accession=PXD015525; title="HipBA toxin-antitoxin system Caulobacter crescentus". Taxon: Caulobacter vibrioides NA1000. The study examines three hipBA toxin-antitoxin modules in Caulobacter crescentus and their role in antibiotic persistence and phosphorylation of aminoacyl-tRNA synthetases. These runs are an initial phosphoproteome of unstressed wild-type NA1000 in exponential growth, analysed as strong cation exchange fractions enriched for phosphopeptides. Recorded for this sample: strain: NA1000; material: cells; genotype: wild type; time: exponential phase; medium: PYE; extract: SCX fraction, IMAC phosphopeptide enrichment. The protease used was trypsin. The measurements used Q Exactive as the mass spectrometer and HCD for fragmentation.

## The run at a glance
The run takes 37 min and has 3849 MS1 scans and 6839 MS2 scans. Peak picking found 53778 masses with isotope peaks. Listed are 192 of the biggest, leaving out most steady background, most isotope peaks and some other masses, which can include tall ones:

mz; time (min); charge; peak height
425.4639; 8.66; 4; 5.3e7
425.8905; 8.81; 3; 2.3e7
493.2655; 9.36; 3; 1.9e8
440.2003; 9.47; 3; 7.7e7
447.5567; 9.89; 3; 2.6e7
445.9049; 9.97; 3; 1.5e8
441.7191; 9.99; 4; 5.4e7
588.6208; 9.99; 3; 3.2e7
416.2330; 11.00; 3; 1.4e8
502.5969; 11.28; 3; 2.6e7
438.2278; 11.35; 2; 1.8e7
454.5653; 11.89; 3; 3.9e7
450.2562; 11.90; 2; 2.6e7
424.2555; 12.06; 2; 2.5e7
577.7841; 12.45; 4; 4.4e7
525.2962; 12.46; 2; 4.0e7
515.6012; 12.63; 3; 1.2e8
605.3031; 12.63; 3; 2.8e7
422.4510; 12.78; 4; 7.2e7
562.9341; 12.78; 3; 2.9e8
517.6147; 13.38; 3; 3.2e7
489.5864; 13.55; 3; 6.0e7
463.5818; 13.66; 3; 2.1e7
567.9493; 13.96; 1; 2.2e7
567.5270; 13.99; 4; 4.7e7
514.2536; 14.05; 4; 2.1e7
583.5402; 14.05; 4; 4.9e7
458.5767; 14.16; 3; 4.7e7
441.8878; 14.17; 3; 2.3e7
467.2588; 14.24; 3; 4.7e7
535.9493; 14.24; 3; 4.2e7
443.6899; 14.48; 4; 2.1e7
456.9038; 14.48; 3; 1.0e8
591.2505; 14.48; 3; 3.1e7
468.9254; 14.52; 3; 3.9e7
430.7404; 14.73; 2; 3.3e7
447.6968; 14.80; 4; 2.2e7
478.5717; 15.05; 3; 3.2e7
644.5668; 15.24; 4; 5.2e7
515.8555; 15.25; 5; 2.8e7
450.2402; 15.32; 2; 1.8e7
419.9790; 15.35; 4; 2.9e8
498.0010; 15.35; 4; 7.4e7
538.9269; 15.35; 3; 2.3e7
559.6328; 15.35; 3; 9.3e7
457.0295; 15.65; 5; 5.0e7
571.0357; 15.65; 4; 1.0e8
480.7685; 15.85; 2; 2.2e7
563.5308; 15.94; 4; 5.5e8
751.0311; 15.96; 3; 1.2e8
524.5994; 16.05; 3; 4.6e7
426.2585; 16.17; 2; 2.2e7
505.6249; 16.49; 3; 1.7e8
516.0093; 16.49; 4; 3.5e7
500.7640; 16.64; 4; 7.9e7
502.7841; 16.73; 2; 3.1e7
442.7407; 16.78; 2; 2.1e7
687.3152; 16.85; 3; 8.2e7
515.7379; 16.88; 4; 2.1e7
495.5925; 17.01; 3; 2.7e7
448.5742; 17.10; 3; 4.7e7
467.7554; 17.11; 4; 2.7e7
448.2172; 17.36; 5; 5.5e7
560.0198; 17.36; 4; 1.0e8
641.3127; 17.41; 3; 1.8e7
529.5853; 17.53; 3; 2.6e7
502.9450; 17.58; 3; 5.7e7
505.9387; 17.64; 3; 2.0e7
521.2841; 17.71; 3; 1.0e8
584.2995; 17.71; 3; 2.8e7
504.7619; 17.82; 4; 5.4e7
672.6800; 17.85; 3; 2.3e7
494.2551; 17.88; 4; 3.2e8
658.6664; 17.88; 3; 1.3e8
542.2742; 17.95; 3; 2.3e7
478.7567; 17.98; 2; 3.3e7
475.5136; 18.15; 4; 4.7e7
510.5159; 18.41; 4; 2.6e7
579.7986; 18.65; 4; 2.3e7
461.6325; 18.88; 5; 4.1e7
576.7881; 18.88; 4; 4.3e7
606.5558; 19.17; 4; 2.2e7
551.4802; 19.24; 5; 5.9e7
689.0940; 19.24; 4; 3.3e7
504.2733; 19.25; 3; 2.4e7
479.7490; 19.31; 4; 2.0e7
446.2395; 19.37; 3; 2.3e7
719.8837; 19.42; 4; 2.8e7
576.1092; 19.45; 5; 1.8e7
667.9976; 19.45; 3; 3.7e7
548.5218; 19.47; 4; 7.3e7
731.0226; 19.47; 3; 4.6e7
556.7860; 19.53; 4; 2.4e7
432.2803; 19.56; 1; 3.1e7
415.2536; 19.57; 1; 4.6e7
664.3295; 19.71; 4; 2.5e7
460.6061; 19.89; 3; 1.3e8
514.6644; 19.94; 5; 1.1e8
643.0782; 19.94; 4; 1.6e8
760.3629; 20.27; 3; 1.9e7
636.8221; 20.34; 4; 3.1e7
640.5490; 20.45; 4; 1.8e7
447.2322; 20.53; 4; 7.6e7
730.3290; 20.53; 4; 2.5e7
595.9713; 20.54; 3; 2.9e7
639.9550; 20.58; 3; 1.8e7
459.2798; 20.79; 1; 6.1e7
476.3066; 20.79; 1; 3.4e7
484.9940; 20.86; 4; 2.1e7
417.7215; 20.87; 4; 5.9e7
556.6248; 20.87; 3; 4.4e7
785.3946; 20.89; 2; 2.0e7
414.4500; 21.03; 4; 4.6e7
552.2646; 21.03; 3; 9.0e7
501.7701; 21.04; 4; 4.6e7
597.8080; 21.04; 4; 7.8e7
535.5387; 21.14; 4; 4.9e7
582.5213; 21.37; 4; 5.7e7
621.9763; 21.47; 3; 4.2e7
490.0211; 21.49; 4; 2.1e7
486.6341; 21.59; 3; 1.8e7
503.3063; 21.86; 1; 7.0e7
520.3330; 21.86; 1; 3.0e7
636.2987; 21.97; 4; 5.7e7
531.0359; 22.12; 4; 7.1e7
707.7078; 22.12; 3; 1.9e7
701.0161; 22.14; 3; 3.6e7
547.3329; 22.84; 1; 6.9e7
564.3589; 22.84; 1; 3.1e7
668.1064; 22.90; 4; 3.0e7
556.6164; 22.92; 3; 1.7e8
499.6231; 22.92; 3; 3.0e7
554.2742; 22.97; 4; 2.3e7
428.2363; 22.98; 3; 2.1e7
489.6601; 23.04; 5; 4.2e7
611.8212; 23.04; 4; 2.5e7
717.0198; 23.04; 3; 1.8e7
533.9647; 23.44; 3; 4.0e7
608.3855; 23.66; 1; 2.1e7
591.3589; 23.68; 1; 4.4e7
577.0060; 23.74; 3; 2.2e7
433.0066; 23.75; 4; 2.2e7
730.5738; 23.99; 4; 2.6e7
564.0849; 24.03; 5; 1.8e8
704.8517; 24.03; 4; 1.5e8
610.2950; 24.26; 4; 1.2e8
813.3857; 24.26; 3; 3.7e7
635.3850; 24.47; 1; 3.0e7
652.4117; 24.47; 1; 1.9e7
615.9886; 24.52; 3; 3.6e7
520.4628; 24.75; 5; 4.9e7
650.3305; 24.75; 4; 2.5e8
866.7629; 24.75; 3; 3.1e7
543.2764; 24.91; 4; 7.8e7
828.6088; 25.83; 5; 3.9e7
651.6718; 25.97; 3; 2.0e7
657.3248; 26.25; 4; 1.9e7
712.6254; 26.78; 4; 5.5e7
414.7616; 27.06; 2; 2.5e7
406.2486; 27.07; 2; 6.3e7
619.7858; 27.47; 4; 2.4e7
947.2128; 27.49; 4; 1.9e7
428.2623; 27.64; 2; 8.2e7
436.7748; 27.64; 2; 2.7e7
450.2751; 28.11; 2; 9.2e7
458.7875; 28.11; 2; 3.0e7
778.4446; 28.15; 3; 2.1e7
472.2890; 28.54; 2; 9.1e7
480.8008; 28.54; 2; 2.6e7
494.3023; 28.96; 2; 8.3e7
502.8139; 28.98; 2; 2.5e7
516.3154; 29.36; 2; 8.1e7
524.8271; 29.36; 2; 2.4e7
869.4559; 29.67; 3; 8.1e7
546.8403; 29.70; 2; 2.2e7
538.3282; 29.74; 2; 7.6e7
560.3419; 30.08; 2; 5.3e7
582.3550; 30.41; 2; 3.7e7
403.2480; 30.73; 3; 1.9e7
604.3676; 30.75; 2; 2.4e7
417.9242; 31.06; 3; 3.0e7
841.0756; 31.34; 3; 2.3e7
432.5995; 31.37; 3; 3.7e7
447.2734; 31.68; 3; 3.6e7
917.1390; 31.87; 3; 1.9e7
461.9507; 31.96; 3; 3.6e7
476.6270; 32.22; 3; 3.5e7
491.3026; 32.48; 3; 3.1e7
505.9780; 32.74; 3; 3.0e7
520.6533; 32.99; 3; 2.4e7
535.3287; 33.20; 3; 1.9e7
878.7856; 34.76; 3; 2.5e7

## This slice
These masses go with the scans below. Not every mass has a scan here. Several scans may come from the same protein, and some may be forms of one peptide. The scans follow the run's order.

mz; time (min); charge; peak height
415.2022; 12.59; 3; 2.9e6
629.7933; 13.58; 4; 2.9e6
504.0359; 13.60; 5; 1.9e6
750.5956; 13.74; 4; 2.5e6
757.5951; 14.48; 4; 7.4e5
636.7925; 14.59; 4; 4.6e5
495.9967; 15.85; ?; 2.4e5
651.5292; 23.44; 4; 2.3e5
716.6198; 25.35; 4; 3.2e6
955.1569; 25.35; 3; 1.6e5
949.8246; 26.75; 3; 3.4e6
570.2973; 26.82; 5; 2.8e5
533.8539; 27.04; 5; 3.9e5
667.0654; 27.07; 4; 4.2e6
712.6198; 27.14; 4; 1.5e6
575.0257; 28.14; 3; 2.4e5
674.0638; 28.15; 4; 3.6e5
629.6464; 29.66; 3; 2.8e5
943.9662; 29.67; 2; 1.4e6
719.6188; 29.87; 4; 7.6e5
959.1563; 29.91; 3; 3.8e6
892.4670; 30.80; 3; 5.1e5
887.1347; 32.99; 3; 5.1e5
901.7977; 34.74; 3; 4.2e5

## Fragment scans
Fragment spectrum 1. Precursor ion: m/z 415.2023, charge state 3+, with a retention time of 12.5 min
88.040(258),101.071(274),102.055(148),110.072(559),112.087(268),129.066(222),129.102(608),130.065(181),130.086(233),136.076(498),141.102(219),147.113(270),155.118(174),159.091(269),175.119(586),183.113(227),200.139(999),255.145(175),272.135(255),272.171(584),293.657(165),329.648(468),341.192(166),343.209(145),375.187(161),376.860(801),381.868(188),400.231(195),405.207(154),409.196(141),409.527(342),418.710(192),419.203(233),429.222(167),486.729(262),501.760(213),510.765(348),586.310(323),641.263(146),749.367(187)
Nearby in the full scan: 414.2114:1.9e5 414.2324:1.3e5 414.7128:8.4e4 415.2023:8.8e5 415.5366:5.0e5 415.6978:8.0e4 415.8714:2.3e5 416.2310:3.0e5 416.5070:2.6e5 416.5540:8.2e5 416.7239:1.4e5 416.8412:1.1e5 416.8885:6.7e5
Fragment annotation:
ion	m/z
y8^3	376.860
y1	175.119
y2	272.171
b5^2	329.648
p-17^3	409.527
y4	586.310
immonium Q	101.071
immonium W	159.091
immonium R-17	112.087
a1	88.040
b2	272.135
y3	400.231
y2-17	255.145
y6^2	429.222
y4^2	293.657
b5-17	641.263
p-18^3	409.196
Ranking:
1. DRDRDWQPR: 99%
From: DUF4167 domain-containing protein (CCNA_00920, A0A0H3C6N5)

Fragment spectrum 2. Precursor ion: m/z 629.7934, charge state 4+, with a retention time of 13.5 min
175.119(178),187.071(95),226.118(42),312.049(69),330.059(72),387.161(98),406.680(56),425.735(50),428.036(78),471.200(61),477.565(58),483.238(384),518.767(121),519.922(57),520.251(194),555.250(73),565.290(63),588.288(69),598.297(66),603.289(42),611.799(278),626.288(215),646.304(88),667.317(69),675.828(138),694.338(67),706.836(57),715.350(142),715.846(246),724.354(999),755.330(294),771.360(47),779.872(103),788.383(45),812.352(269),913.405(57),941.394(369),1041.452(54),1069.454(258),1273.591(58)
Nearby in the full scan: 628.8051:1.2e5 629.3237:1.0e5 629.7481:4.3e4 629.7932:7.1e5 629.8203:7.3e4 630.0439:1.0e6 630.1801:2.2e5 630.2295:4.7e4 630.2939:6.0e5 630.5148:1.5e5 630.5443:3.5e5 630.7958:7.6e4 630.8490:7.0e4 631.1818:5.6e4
Fragment annotation:
ion	m/z
y12^2	724.354
y12^3	483.238
b9	941.394
b7	755.330
y10^2	611.799
b8	812.352
b10	1069.454
y12-17^2	715.846
b6	626.288
int(FRES)	520.251
y1	175.119
y12-18^2	715.350
y11^2	675.828
y8^2	518.767
y13-17^2	779.872
b3	387.161
int(EG)	187.071
b5	555.250
y11-17^2	667.317
a6	598.297
b9^2	471.200
a9	913.405
b8^2	406.680
a10	1041.452
y6^2	425.735
y13^2	788.383
y10-17^2	603.289
int(QP)	226.118
Ranking:
1. DDRPAAEGEQPQGEGEFRESRR: 99%
From: DUF4167 domain-containing protein (CCNA_00920, A0A0H3C6N5)

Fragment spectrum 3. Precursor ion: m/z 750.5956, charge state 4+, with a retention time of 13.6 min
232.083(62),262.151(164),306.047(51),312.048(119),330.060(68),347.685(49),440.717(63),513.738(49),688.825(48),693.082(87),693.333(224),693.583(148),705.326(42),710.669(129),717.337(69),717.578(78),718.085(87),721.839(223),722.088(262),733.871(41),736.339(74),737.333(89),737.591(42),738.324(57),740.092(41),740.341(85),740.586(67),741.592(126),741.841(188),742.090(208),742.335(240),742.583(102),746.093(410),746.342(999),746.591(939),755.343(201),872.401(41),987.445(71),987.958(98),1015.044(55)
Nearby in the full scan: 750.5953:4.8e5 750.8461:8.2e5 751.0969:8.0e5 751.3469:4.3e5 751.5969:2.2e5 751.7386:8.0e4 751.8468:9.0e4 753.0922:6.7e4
Fragment annotation:
ion	m/z
p-17^4	746.342
p-17^4 isotope	746.591
p-18^4	746.093
y25^4 isotope	722.088
y24^4 isotope	693.333
y25^4	721.839
b6	755.343
y2	262.151
y24^4 2nd isotope	693.583
y19^3	710.669
b6-18	737.333
y24^4	693.082
y18^2	987.445
y7^2	440.717
b8^2	513.738
y5^2	347.685
b12-18^2	688.825
Ranking:
1. DDRPRDDRPAAEGEQPQGEGEFRESR: 60%
From: DUF4167 domain-containing protein (CCNA_00920, A0A0H3C6N5), if the peptide is right

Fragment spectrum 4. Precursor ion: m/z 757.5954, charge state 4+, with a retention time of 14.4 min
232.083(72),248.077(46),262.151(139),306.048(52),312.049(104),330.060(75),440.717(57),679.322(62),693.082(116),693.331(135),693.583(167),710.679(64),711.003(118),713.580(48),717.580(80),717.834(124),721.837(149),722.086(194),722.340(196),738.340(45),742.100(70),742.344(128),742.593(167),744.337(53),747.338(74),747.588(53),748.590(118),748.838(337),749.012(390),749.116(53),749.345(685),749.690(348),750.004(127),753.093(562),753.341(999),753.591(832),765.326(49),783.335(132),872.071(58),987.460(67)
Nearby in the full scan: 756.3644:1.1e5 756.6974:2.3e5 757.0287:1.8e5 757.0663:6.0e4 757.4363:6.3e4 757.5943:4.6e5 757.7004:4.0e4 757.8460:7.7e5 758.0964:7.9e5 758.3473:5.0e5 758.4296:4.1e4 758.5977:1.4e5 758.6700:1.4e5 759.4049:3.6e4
Fragment annotation:
ion	m/z
p-17^4	753.341
p-17^4 isotope	753.591
y20^3 isotope	749.345
p-18^4	753.093
y20^3	749.012
y25^4 2nd isotope	722.340
y25^4 isotope	722.086
y24^4 2nd isotope	693.583
y25^4	721.837
y2	262.151
y24^4 isotope	693.331
b6	783.335
y24^4	693.082
y18^2	987.460
y19^3	710.679
y7^2	440.717
b6-18	765.326
Ranking:
1. [Formyl]-DDRPRDDRPAAEGEQPQGEGEFRESR: 35%
From: DUF4167 domain-containing protein (CCNA_00920, A0A0H3C6N5), if the peptide is right

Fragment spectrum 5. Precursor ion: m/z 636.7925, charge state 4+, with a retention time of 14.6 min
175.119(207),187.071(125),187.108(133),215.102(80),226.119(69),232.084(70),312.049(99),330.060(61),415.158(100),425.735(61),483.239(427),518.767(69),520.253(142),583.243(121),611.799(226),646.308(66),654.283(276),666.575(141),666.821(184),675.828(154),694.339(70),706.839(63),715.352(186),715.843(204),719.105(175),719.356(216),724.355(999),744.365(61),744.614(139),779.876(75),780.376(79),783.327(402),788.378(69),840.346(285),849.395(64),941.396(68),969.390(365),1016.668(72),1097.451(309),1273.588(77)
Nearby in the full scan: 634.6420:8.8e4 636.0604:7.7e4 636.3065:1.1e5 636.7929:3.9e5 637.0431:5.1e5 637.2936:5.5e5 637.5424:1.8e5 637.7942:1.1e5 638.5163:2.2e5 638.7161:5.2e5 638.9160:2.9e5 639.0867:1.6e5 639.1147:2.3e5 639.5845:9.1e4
Compared with scan 2, the neutral mass is about 28.00 Da heavier. Recurring here: scan 2's y1, y6^2, y8^2, y10^2, y11^2, y12^2, y12^3 and y13^2. Shifted by that mass: that scan's b3 to 415.158, b5 to 583.243, b6 to 654.283, b7 to 783.327, b8 to 840.346.
Fragment annotation:
ion	m/z
y12^2	724.355
y12^3	483.239
b7	783.327
b9	969.390
b10	1097.451
b8	840.346
b6	654.283
y10^2	611.799
y1	175.119
y12-17^2	715.843
y12-18^2	715.352
y11-18^2	666.821
y11^2	675.828
int(FRES)	520.253
int(EG)	187.071
b5	583.243
b3	415.158
y13-17^2 isotope	780.376
y13-17^2	779.876
int(QP)	226.119
y8^2	518.767
y13^2	788.378
a9	941.396
y6^2	425.735
Ranking:
1. [Formyl]-DDRPAAEGEQPQGEGEFRESRR: 75%
From: DUF4167 domain-containing protein (CCNA_00920, A0A0H3C6N5), if the peptide is right

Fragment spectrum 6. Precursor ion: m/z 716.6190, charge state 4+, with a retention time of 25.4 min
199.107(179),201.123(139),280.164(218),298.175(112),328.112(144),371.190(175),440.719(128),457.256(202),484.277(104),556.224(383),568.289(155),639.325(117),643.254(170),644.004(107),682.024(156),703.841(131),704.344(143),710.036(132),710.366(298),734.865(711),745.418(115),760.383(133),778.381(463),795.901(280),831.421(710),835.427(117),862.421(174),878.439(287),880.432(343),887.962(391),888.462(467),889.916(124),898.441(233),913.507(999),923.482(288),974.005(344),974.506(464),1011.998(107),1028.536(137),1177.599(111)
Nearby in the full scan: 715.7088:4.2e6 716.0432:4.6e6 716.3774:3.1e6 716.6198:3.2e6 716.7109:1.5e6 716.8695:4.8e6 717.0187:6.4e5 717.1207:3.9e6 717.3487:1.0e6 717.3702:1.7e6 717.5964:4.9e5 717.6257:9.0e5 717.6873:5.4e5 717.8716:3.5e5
Fragment annotation:
ion	m/z
y8	913.507
y13^2	734.865
y18-18^2	974.506
y14^2	778.381
int(PDDLD)	556.224
b9-18	880.432
b7	710.366
y16^2	878.439
b9	898.441
int(SPL-18)	280.164
y8^2	457.256
b5	568.289
int(PDD)	328.112
int(LS)	201.123
y9	1028.536
b9-18^2	440.719
b6	639.325
y6	745.418
int(SPL)	298.175
b12-18	1177.599
Ranking:
1. IAM[Oxidation]HVAATSPLSLSPDDLDPAAIEREK: 90%
From: Elongation factor Ts (tsf, B8GWS2)

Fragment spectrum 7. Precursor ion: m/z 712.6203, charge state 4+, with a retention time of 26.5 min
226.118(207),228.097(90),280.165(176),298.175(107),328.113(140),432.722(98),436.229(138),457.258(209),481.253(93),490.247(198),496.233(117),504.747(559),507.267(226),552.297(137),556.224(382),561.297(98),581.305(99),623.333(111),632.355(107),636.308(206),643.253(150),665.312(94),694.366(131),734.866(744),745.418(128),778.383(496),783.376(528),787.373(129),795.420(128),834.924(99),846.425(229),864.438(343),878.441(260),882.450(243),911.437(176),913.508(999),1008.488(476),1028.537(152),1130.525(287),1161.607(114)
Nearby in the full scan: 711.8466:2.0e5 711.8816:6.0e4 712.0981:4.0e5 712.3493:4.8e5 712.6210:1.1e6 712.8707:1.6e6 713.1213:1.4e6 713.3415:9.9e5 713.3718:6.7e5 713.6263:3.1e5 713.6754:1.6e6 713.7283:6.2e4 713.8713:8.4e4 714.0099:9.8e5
Relative to scan 6, the neutral mass is about 15.99 Da lighter. Shared peaks include scan 6's y6, y8, y8^2, y9, y13^2, y14^2 and y16^2. Shifted by that mass: scan 6's b5 to 552.297, b6 to 623.333, b7 to 694.366, b9 to 882.450.
Fragment annotation:
ion	m/z
y8	913.508
y13^2	734.866
y14^2	778.383
int(PDDLD)	556.224
b9-18	864.438
y16^2	878.441
b9	882.450
y8^2	457.258
int(SPL-18)	280.165
y9	1028.537
int(PDD)	328.113
b5	552.297
b7	694.366
b8	795.420
y6	745.418
b12-18	1161.607
b6	623.333
int(SPL)	298.175
b12-18^2	581.305
y15^2	834.924
b9-18^2	432.722
y4	561.297
b10-18^2	481.253
Ranking:
1. IAMHVAATSPLSLSPDDLDPAAIEREK: 99%
From: Elongation factor Ts (tsf, B8GWS2)
Probable co-eluting peptide: VPNKFDGWDAPQFEAGGFR/3 at m/z 713.34, with y4 436.229, y5 507.267, y6 636.308, y7 783.376, y8 911.437, y9 1008.488, b10 1130.525

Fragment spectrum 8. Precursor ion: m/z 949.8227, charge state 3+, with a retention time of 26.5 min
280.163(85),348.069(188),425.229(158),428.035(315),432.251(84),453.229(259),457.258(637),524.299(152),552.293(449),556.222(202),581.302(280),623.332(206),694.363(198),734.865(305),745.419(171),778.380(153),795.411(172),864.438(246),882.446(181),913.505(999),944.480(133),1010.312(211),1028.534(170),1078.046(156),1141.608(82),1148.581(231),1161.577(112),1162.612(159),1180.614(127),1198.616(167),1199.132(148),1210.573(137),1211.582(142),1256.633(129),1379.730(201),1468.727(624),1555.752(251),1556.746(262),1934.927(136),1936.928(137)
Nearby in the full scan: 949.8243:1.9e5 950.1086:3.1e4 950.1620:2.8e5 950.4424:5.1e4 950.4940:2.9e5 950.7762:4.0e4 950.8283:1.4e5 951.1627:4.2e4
The same neutral mass as scan 7, at another charge and at about the same time. Recurring here: that scan's b8, b9, y6, y8, y8^2, y9, y13^2 and y14^2.
Fragment annotation:
ion	m/z
y8	913.505
y8^2	457.258
y13	1468.727
b5	552.293
y13^2	734.865
b12-18^2	581.302
y14 isotope	1556.746
b4	453.229
y14	1555.752
b9-18	864.438
y22^2	1148.581
b6	623.332
int(PDDLD)	556.222
b14	1379.730
b7	694.363
b9	882.446
b8	795.411
y6	745.419
y9	1028.534
a4	425.229
y14^2	778.380
a5	524.299
b19	1934.927
y11	1256.633
y3	432.251
y10	1141.608
Ranking:
1. IAMHVAATSPLSLSPDDLDPAAIEREK: 99%
From: Elongation factor Ts (tsf, B8GWS2)

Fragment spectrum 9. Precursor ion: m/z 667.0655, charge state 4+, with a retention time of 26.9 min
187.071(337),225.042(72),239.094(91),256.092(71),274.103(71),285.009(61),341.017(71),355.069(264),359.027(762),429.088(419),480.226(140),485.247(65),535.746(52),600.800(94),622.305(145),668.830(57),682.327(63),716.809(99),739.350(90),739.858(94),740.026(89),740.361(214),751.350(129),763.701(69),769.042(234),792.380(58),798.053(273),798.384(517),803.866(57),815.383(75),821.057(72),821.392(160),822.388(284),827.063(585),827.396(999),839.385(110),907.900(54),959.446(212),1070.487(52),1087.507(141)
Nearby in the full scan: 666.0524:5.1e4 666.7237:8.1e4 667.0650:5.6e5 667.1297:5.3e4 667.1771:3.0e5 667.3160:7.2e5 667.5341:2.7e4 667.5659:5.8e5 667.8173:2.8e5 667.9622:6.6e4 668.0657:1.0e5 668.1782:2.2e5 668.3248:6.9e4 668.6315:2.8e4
Fragment annotation:
ion	m/z
y21^3 isotope	827.396
y21^3	827.063
y20^3 isotope	798.384
b2	187.071
y6	822.388
y20^3	798.053
y19^3	769.042
y18^3 isotope	740.361
y7	959.446
y4	622.305
y8	1087.507
y7^2	480.226
y5	751.350
y13^2	839.385
y9^2	600.800
y11^2 isotope	739.858
y11^2	739.350
y18^3	740.026
b3-18	256.092
b3	274.103
y3	485.247
y10^2	682.327
y12^2	803.866
y8-17	1070.487
y8-17^2	535.746
Ranking:
1. DASSSGDRVLAENYLQHAEHYFR: 99%
From: DUF4167 domain-containing protein (CCNA_00920, A0A0H3C6N5)

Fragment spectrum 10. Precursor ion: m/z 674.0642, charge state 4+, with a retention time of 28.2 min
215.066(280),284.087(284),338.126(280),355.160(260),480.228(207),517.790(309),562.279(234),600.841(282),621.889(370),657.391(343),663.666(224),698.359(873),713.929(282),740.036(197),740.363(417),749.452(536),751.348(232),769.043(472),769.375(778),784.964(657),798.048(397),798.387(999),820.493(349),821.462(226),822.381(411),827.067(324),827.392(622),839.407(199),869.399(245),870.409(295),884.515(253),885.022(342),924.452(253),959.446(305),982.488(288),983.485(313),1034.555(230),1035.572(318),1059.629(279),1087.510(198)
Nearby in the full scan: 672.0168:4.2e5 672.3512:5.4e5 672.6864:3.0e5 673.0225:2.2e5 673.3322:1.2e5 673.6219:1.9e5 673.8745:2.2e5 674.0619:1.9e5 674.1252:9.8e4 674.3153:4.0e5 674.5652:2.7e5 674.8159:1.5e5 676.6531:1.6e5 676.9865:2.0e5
Fragment annotation:
ion	m/z
y20^3 isotope	798.387
y19^3 isotope	769.375
y19^3	769.043
y6	822.381
y20^3	798.048
y21^3	827.067
y7	959.446
b3-18	284.087
b2	215.066
y5	751.348
y7^2	480.228
y13^2	839.407
b11	1087.510
y18^3	740.036
Ranking:
1. [Formyl]-DASSSGDRVLAENYLQHAEHYFR: 30%
From: DUF4167 domain-containing protein (CCNA_00920, A0A0H3C6N5), if the peptide is right

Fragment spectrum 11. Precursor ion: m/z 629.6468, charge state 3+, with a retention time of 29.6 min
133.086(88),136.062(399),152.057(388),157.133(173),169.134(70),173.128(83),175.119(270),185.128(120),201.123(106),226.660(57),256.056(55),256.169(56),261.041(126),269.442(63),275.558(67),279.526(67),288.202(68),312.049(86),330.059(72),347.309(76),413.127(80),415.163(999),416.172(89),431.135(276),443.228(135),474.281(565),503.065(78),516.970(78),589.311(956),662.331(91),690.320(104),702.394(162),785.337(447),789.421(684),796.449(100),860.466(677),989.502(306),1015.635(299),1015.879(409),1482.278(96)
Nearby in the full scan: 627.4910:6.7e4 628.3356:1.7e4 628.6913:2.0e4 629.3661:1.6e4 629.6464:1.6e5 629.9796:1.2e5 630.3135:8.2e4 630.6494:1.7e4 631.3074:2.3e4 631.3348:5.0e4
Fragment annotation:
ion	m/z
y4	589.311
y6	789.421
y7	860.466
y3	474.281
b8	785.337
y8	989.502
y1	175.119
a2	157.133
y5	702.394
b2	185.128
int(SI)	201.123
int(SI-28)	173.128
y2	288.202
b3	256.169
Ranking:
1. ALAENNGDIEASIDWLR: 99%
From: Elongation factor Ts (tsf, B8GWS2)

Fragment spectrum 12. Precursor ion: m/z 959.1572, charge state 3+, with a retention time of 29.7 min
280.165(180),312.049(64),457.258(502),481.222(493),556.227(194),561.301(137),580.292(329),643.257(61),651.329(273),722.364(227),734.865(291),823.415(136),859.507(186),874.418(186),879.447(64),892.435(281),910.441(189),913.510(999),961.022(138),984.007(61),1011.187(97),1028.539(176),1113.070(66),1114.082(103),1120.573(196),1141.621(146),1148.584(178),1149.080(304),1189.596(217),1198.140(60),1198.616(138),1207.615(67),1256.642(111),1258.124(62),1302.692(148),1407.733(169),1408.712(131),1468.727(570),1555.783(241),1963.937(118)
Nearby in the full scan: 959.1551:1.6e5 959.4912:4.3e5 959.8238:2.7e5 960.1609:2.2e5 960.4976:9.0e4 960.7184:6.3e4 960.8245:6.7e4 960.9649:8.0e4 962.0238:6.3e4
Against scan 7, this peptide measures about 28.00 Da heavier. The peaks in common include that scan's y4, y8, y8^2, y9 and y13^2. Moved by the same mass: that scan's b5 to 580.292, b6 to 651.329, b7 to 722.364, b8 to 823.415, b9 to 910.441.
Fragment annotation:
ion	m/z
y8	913.510
y13	1468.727
y8^2	457.258
b4	481.222
b5	580.292
b23-18^2	1149.080
y13^2	734.865
b9-18	892.435
b6	651.329
b7	722.364
b12-18	1189.596
b11	1120.573
int(PDDLD)	556.227
b9	910.441
y22^2	1148.584
y9	1028.539
b14	1407.733
b13-18	1302.692
y10	1141.621
y4	561.301
b8	823.415
y11	1256.642
b12	1207.615
y21^2	1113.070
y24-17^2	1258.124
Ranking:
1. [Formyl]-IAMHVAATSPLSLSPDDLDPAAIEREK: 85%
From: Elongation factor Ts (tsf, B8GWS2)

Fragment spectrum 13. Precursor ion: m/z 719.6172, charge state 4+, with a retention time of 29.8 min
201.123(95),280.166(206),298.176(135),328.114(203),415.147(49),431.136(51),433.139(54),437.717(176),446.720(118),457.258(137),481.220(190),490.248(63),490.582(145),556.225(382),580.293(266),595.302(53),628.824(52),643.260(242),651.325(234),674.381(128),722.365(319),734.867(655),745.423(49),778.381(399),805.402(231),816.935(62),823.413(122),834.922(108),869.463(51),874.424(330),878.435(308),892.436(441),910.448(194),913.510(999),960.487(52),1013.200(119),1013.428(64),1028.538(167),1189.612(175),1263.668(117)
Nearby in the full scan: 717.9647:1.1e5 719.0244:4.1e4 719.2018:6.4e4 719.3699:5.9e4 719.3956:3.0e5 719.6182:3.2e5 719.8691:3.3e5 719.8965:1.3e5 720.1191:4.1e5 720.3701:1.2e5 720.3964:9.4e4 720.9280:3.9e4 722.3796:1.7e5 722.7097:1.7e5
The same neutral mass as scan 12, at another charge and at about the same time. The peaks in common include that scan's b6, b7, b8, b9, y8, y8^2, y9 and y13^2.
Fragment annotation:
ion	m/z
y8	913.510
y13^2	734.867
b9-18	892.436
y14^2	778.381
int(PDDLD)	556.225
b7	722.365
y16^2	878.435
b5	580.293
b6	651.325
b8-18	805.402
int(SPL-18)	280.166
int(PDD)	328.114
b9	910.448
b4	481.220
b12-18	1189.612
y9	1028.538
y8^2	457.258
int(SPL)	298.176
y5	674.381
b8	823.413
b9-18^2	446.720
y15^2	834.922
int(LS)	201.123
y13^3	490.248
b12-18^2	595.302
y11^2	628.824
y6	745.423
int(SPDD)	415.147
Ranking:
1. [Formyl]-IAMHVAATSPLSLSPDDLDPAAIEREK: 75%
From: Elongation factor Ts (tsf, B8GWS2), if the peptide is right

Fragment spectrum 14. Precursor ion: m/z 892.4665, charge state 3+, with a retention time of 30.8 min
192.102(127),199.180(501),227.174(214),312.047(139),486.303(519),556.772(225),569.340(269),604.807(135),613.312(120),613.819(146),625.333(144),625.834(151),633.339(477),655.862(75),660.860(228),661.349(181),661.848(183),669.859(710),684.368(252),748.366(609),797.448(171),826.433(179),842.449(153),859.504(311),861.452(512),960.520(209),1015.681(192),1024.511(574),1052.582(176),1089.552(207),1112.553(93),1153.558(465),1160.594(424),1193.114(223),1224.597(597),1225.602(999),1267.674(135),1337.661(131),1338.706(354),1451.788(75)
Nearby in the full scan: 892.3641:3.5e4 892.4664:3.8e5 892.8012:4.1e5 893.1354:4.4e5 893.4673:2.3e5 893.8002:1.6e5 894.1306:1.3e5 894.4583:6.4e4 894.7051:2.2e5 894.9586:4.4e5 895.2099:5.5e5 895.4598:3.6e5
Fragment annotation:
ion	m/z
b13^2	669.859
y6	748.366
y10	1224.597
y8	1024.511
y4	486.303
y7	861.452
a2	199.180
y5	633.339
y9	1153.558
y10-64	1160.594
b13	1338.706
y5-64	569.340
y6-64	684.368
b13-18^2	660.860
b2	227.174
y9-64	1089.552
b13-17^2 isotope	661.848
b13-17^2	661.349
b16^2	826.433
b10	1052.582
y7-64	797.448
b8	842.449
b12-17^2	625.834
b12-18^2	625.333
b12	1267.674
y11	1337.661
b14	1451.788
Ranking:
1. LLSGNSNRPLSQAIAEYLDM[Oxidation]PLTR: 99%
From: Ribose-phosphate pyrophosphokinase (prs, B8GZV1)

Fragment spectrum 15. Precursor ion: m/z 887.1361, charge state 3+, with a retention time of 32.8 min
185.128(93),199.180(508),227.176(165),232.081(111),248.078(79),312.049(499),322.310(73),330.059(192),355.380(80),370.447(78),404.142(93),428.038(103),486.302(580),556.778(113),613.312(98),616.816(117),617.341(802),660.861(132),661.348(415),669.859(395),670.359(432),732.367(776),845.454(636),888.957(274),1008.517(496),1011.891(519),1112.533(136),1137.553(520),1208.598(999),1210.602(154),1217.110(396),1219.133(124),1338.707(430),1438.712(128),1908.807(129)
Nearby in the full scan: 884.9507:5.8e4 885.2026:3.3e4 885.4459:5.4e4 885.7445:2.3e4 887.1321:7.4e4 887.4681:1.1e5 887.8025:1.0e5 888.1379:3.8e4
Compared with scan 14, the neutral mass is about 15.99 Da lighter. Recurring here: scan 14's b2, b13, b13^2 and y4. Moved by the same mass: that scan's y5 to 617.341, y6 to 732.367, y7 to 845.454, y8 to 1008.517, y9 to 1137.553.
Fragment annotation:
ion	m/z
y10	1208.598
y5	617.341
y6	732.367
y7	845.454
y4	486.302
y9	1137.553
a2	199.180
y8	1008.517
b13^2 isotope	670.359
b13	1338.707
y11^2	661.348
y22^2	1217.110
b13^2	669.859
b2	227.176
b13-18^2	660.861
int(AI)	185.128
Ranking:
1. LLSGNSNRPLSQAIAEYLDMPLTR: 90%
From: Ribose-phosphate pyrophosphokinase (prs, B8GZV1)

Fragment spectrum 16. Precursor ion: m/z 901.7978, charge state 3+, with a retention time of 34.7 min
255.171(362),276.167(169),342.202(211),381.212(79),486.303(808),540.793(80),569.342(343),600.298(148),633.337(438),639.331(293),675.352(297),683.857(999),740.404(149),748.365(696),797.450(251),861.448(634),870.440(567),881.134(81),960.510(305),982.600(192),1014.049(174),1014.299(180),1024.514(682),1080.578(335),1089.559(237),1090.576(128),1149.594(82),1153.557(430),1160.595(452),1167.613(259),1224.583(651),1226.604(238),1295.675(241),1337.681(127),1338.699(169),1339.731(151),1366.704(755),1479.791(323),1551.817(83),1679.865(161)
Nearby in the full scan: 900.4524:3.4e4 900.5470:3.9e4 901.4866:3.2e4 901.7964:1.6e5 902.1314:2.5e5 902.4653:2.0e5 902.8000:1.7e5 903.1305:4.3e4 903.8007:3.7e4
Against scan 14, the neutral mass is about 27.99 Da heavier. Recurring here: that scan's y4, y5, y6, y7, y8, y9, y10 and y11. Shifted by that mass: that scan's b2 to 255.171, b8 to 870.440, b10 to 1080.578, b12 to 1295.675, b13 to 1366.704.
Fragment annotation:
ion	m/z
b13^2	683.857
y4	486.303
b13	1366.704
y6	748.365
y8	1024.514
y10	1224.583
y7	861.448
b8	870.440
y10-64	1160.595
y5	633.337
y9	1153.557
b2	255.171
y5-64	569.342
b10	1080.578
b14	1479.791
y8-64	960.510
b12-18^2	639.331
b11	1167.613
y7-64	797.450
b12	1295.675
y9-64	1089.559
b3	342.202
y2	276.167
b16	1679.865
b14^2	740.404
b6	600.298
y11	1337.681
b11-18	1149.594
b10^2	540.793
b4-18	381.212
Ranking:
1. [Formyl]-LLSGNSNRPLSQAIAEYLDM[Oxidation]PLTR: 90%
From: Ribose-phosphate pyrophosphokinase (prs, B8GZV1)

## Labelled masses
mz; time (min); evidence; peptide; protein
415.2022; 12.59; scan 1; DRDRDWQPR; DUF4167 domain-containing protein (A0A0H3C6N5)
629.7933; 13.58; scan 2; DDRPAAEGEQPQGEGEFRESRR; DUF4167 domain-containing protein (A0A0H3C6N5)
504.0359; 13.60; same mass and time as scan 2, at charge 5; DDRPAAEGEQPQGEGEFRESRR; DUF4167 domain-containing protein (A0A0H3C6N5)
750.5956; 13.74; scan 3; DDRPRDDRPAAEGEQPQGEGEFRESR (uncertain); DUF4167 domain-containing protein (A0A0H3C6N5), if the peptide is right
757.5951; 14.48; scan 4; [Formyl]-DDRPRDDRPAAEGEQPQGEGEFRESR (only a guess); DUF4167 domain-containing protein (A0A0H3C6N5), if the peptide is right
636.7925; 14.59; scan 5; [Formyl]-DDRPAAEGEQPQGEGEFRESRR (uncertain); DUF4167 domain-containing protein (A0A0H3C6N5), if the peptide is right
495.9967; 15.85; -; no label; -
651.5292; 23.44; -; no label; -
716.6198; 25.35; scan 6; IAM[Oxidation]HVAATSPLSLSPDDLDPAAIEREK; tsf
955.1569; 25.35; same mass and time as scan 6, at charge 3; IAM[Oxidation]HVAATSPLSLSPDDLDPAAIEREK; tsf
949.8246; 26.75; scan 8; IAMHVAATSPLSLSPDDLDPAAIEREK; tsf
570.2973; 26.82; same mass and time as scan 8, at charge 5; IAMHVAATSPLSLSPDDLDPAAIEREK; tsf
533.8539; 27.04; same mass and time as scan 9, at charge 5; DASSSGDRVLAENYLQHAEHYFR; DUF4167 domain-containing protein (A0A0H3C6N5)
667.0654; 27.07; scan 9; DASSSGDRVLAENYLQHAEHYFR; DUF4167 domain-containing protein (A0A0H3C6N5)
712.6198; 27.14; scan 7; IAMHVAATSPLSLSPDDLDPAAIEREK; tsf
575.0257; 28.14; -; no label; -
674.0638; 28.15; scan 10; [Formyl]-DASSSGDRVLAENYLQHAEHYFR (only a guess); DUF4167 domain-containing protein (A0A0H3C6N5), if the peptide is right
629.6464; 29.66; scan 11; ALAENNGDIEASIDWLR; tsf
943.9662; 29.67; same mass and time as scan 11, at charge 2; ALAENNGDIEASIDWLR; tsf
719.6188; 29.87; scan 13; [Formyl]-IAMHVAATSPLSLSPDDLDPAAIEREK (uncertain); tsf, if the peptide is right
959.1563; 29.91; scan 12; [Formyl]-IAMHVAATSPLSLSPDDLDPAAIEREK; tsf
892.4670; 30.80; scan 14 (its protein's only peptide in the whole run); LLSGNSNRPLSQAIAEYLDM[Oxidation]PLTR; prs (rests on one peptide)
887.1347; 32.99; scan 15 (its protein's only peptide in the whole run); LLSGNSNRPLSQAIAEYLDMPLTR; prs (rests on one peptide)
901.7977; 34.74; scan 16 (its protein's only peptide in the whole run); [Formyl]-LLSGNSNRPLSQAIAEYLDM[Oxidation]PLTR; prs (rests on one peptide)

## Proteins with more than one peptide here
- Scans 1, 2 and 9: 3 peptides of DUF4167 domain-containing protein (CCNA_00920, A0A0H3C6N5). These scans cover residues 59-81, 235-256 and 263-271 of its 370 residues. Scans 3, 4, 5 and 10 may belong here too.
- Scans 6, 7, 8, 11 and 12: 2 peptides of Elongation factor Ts (tsf, B8GWS2). These scans cover residues 26-42 and 192-218 of its 312 residues. Scan 13 may belong here too.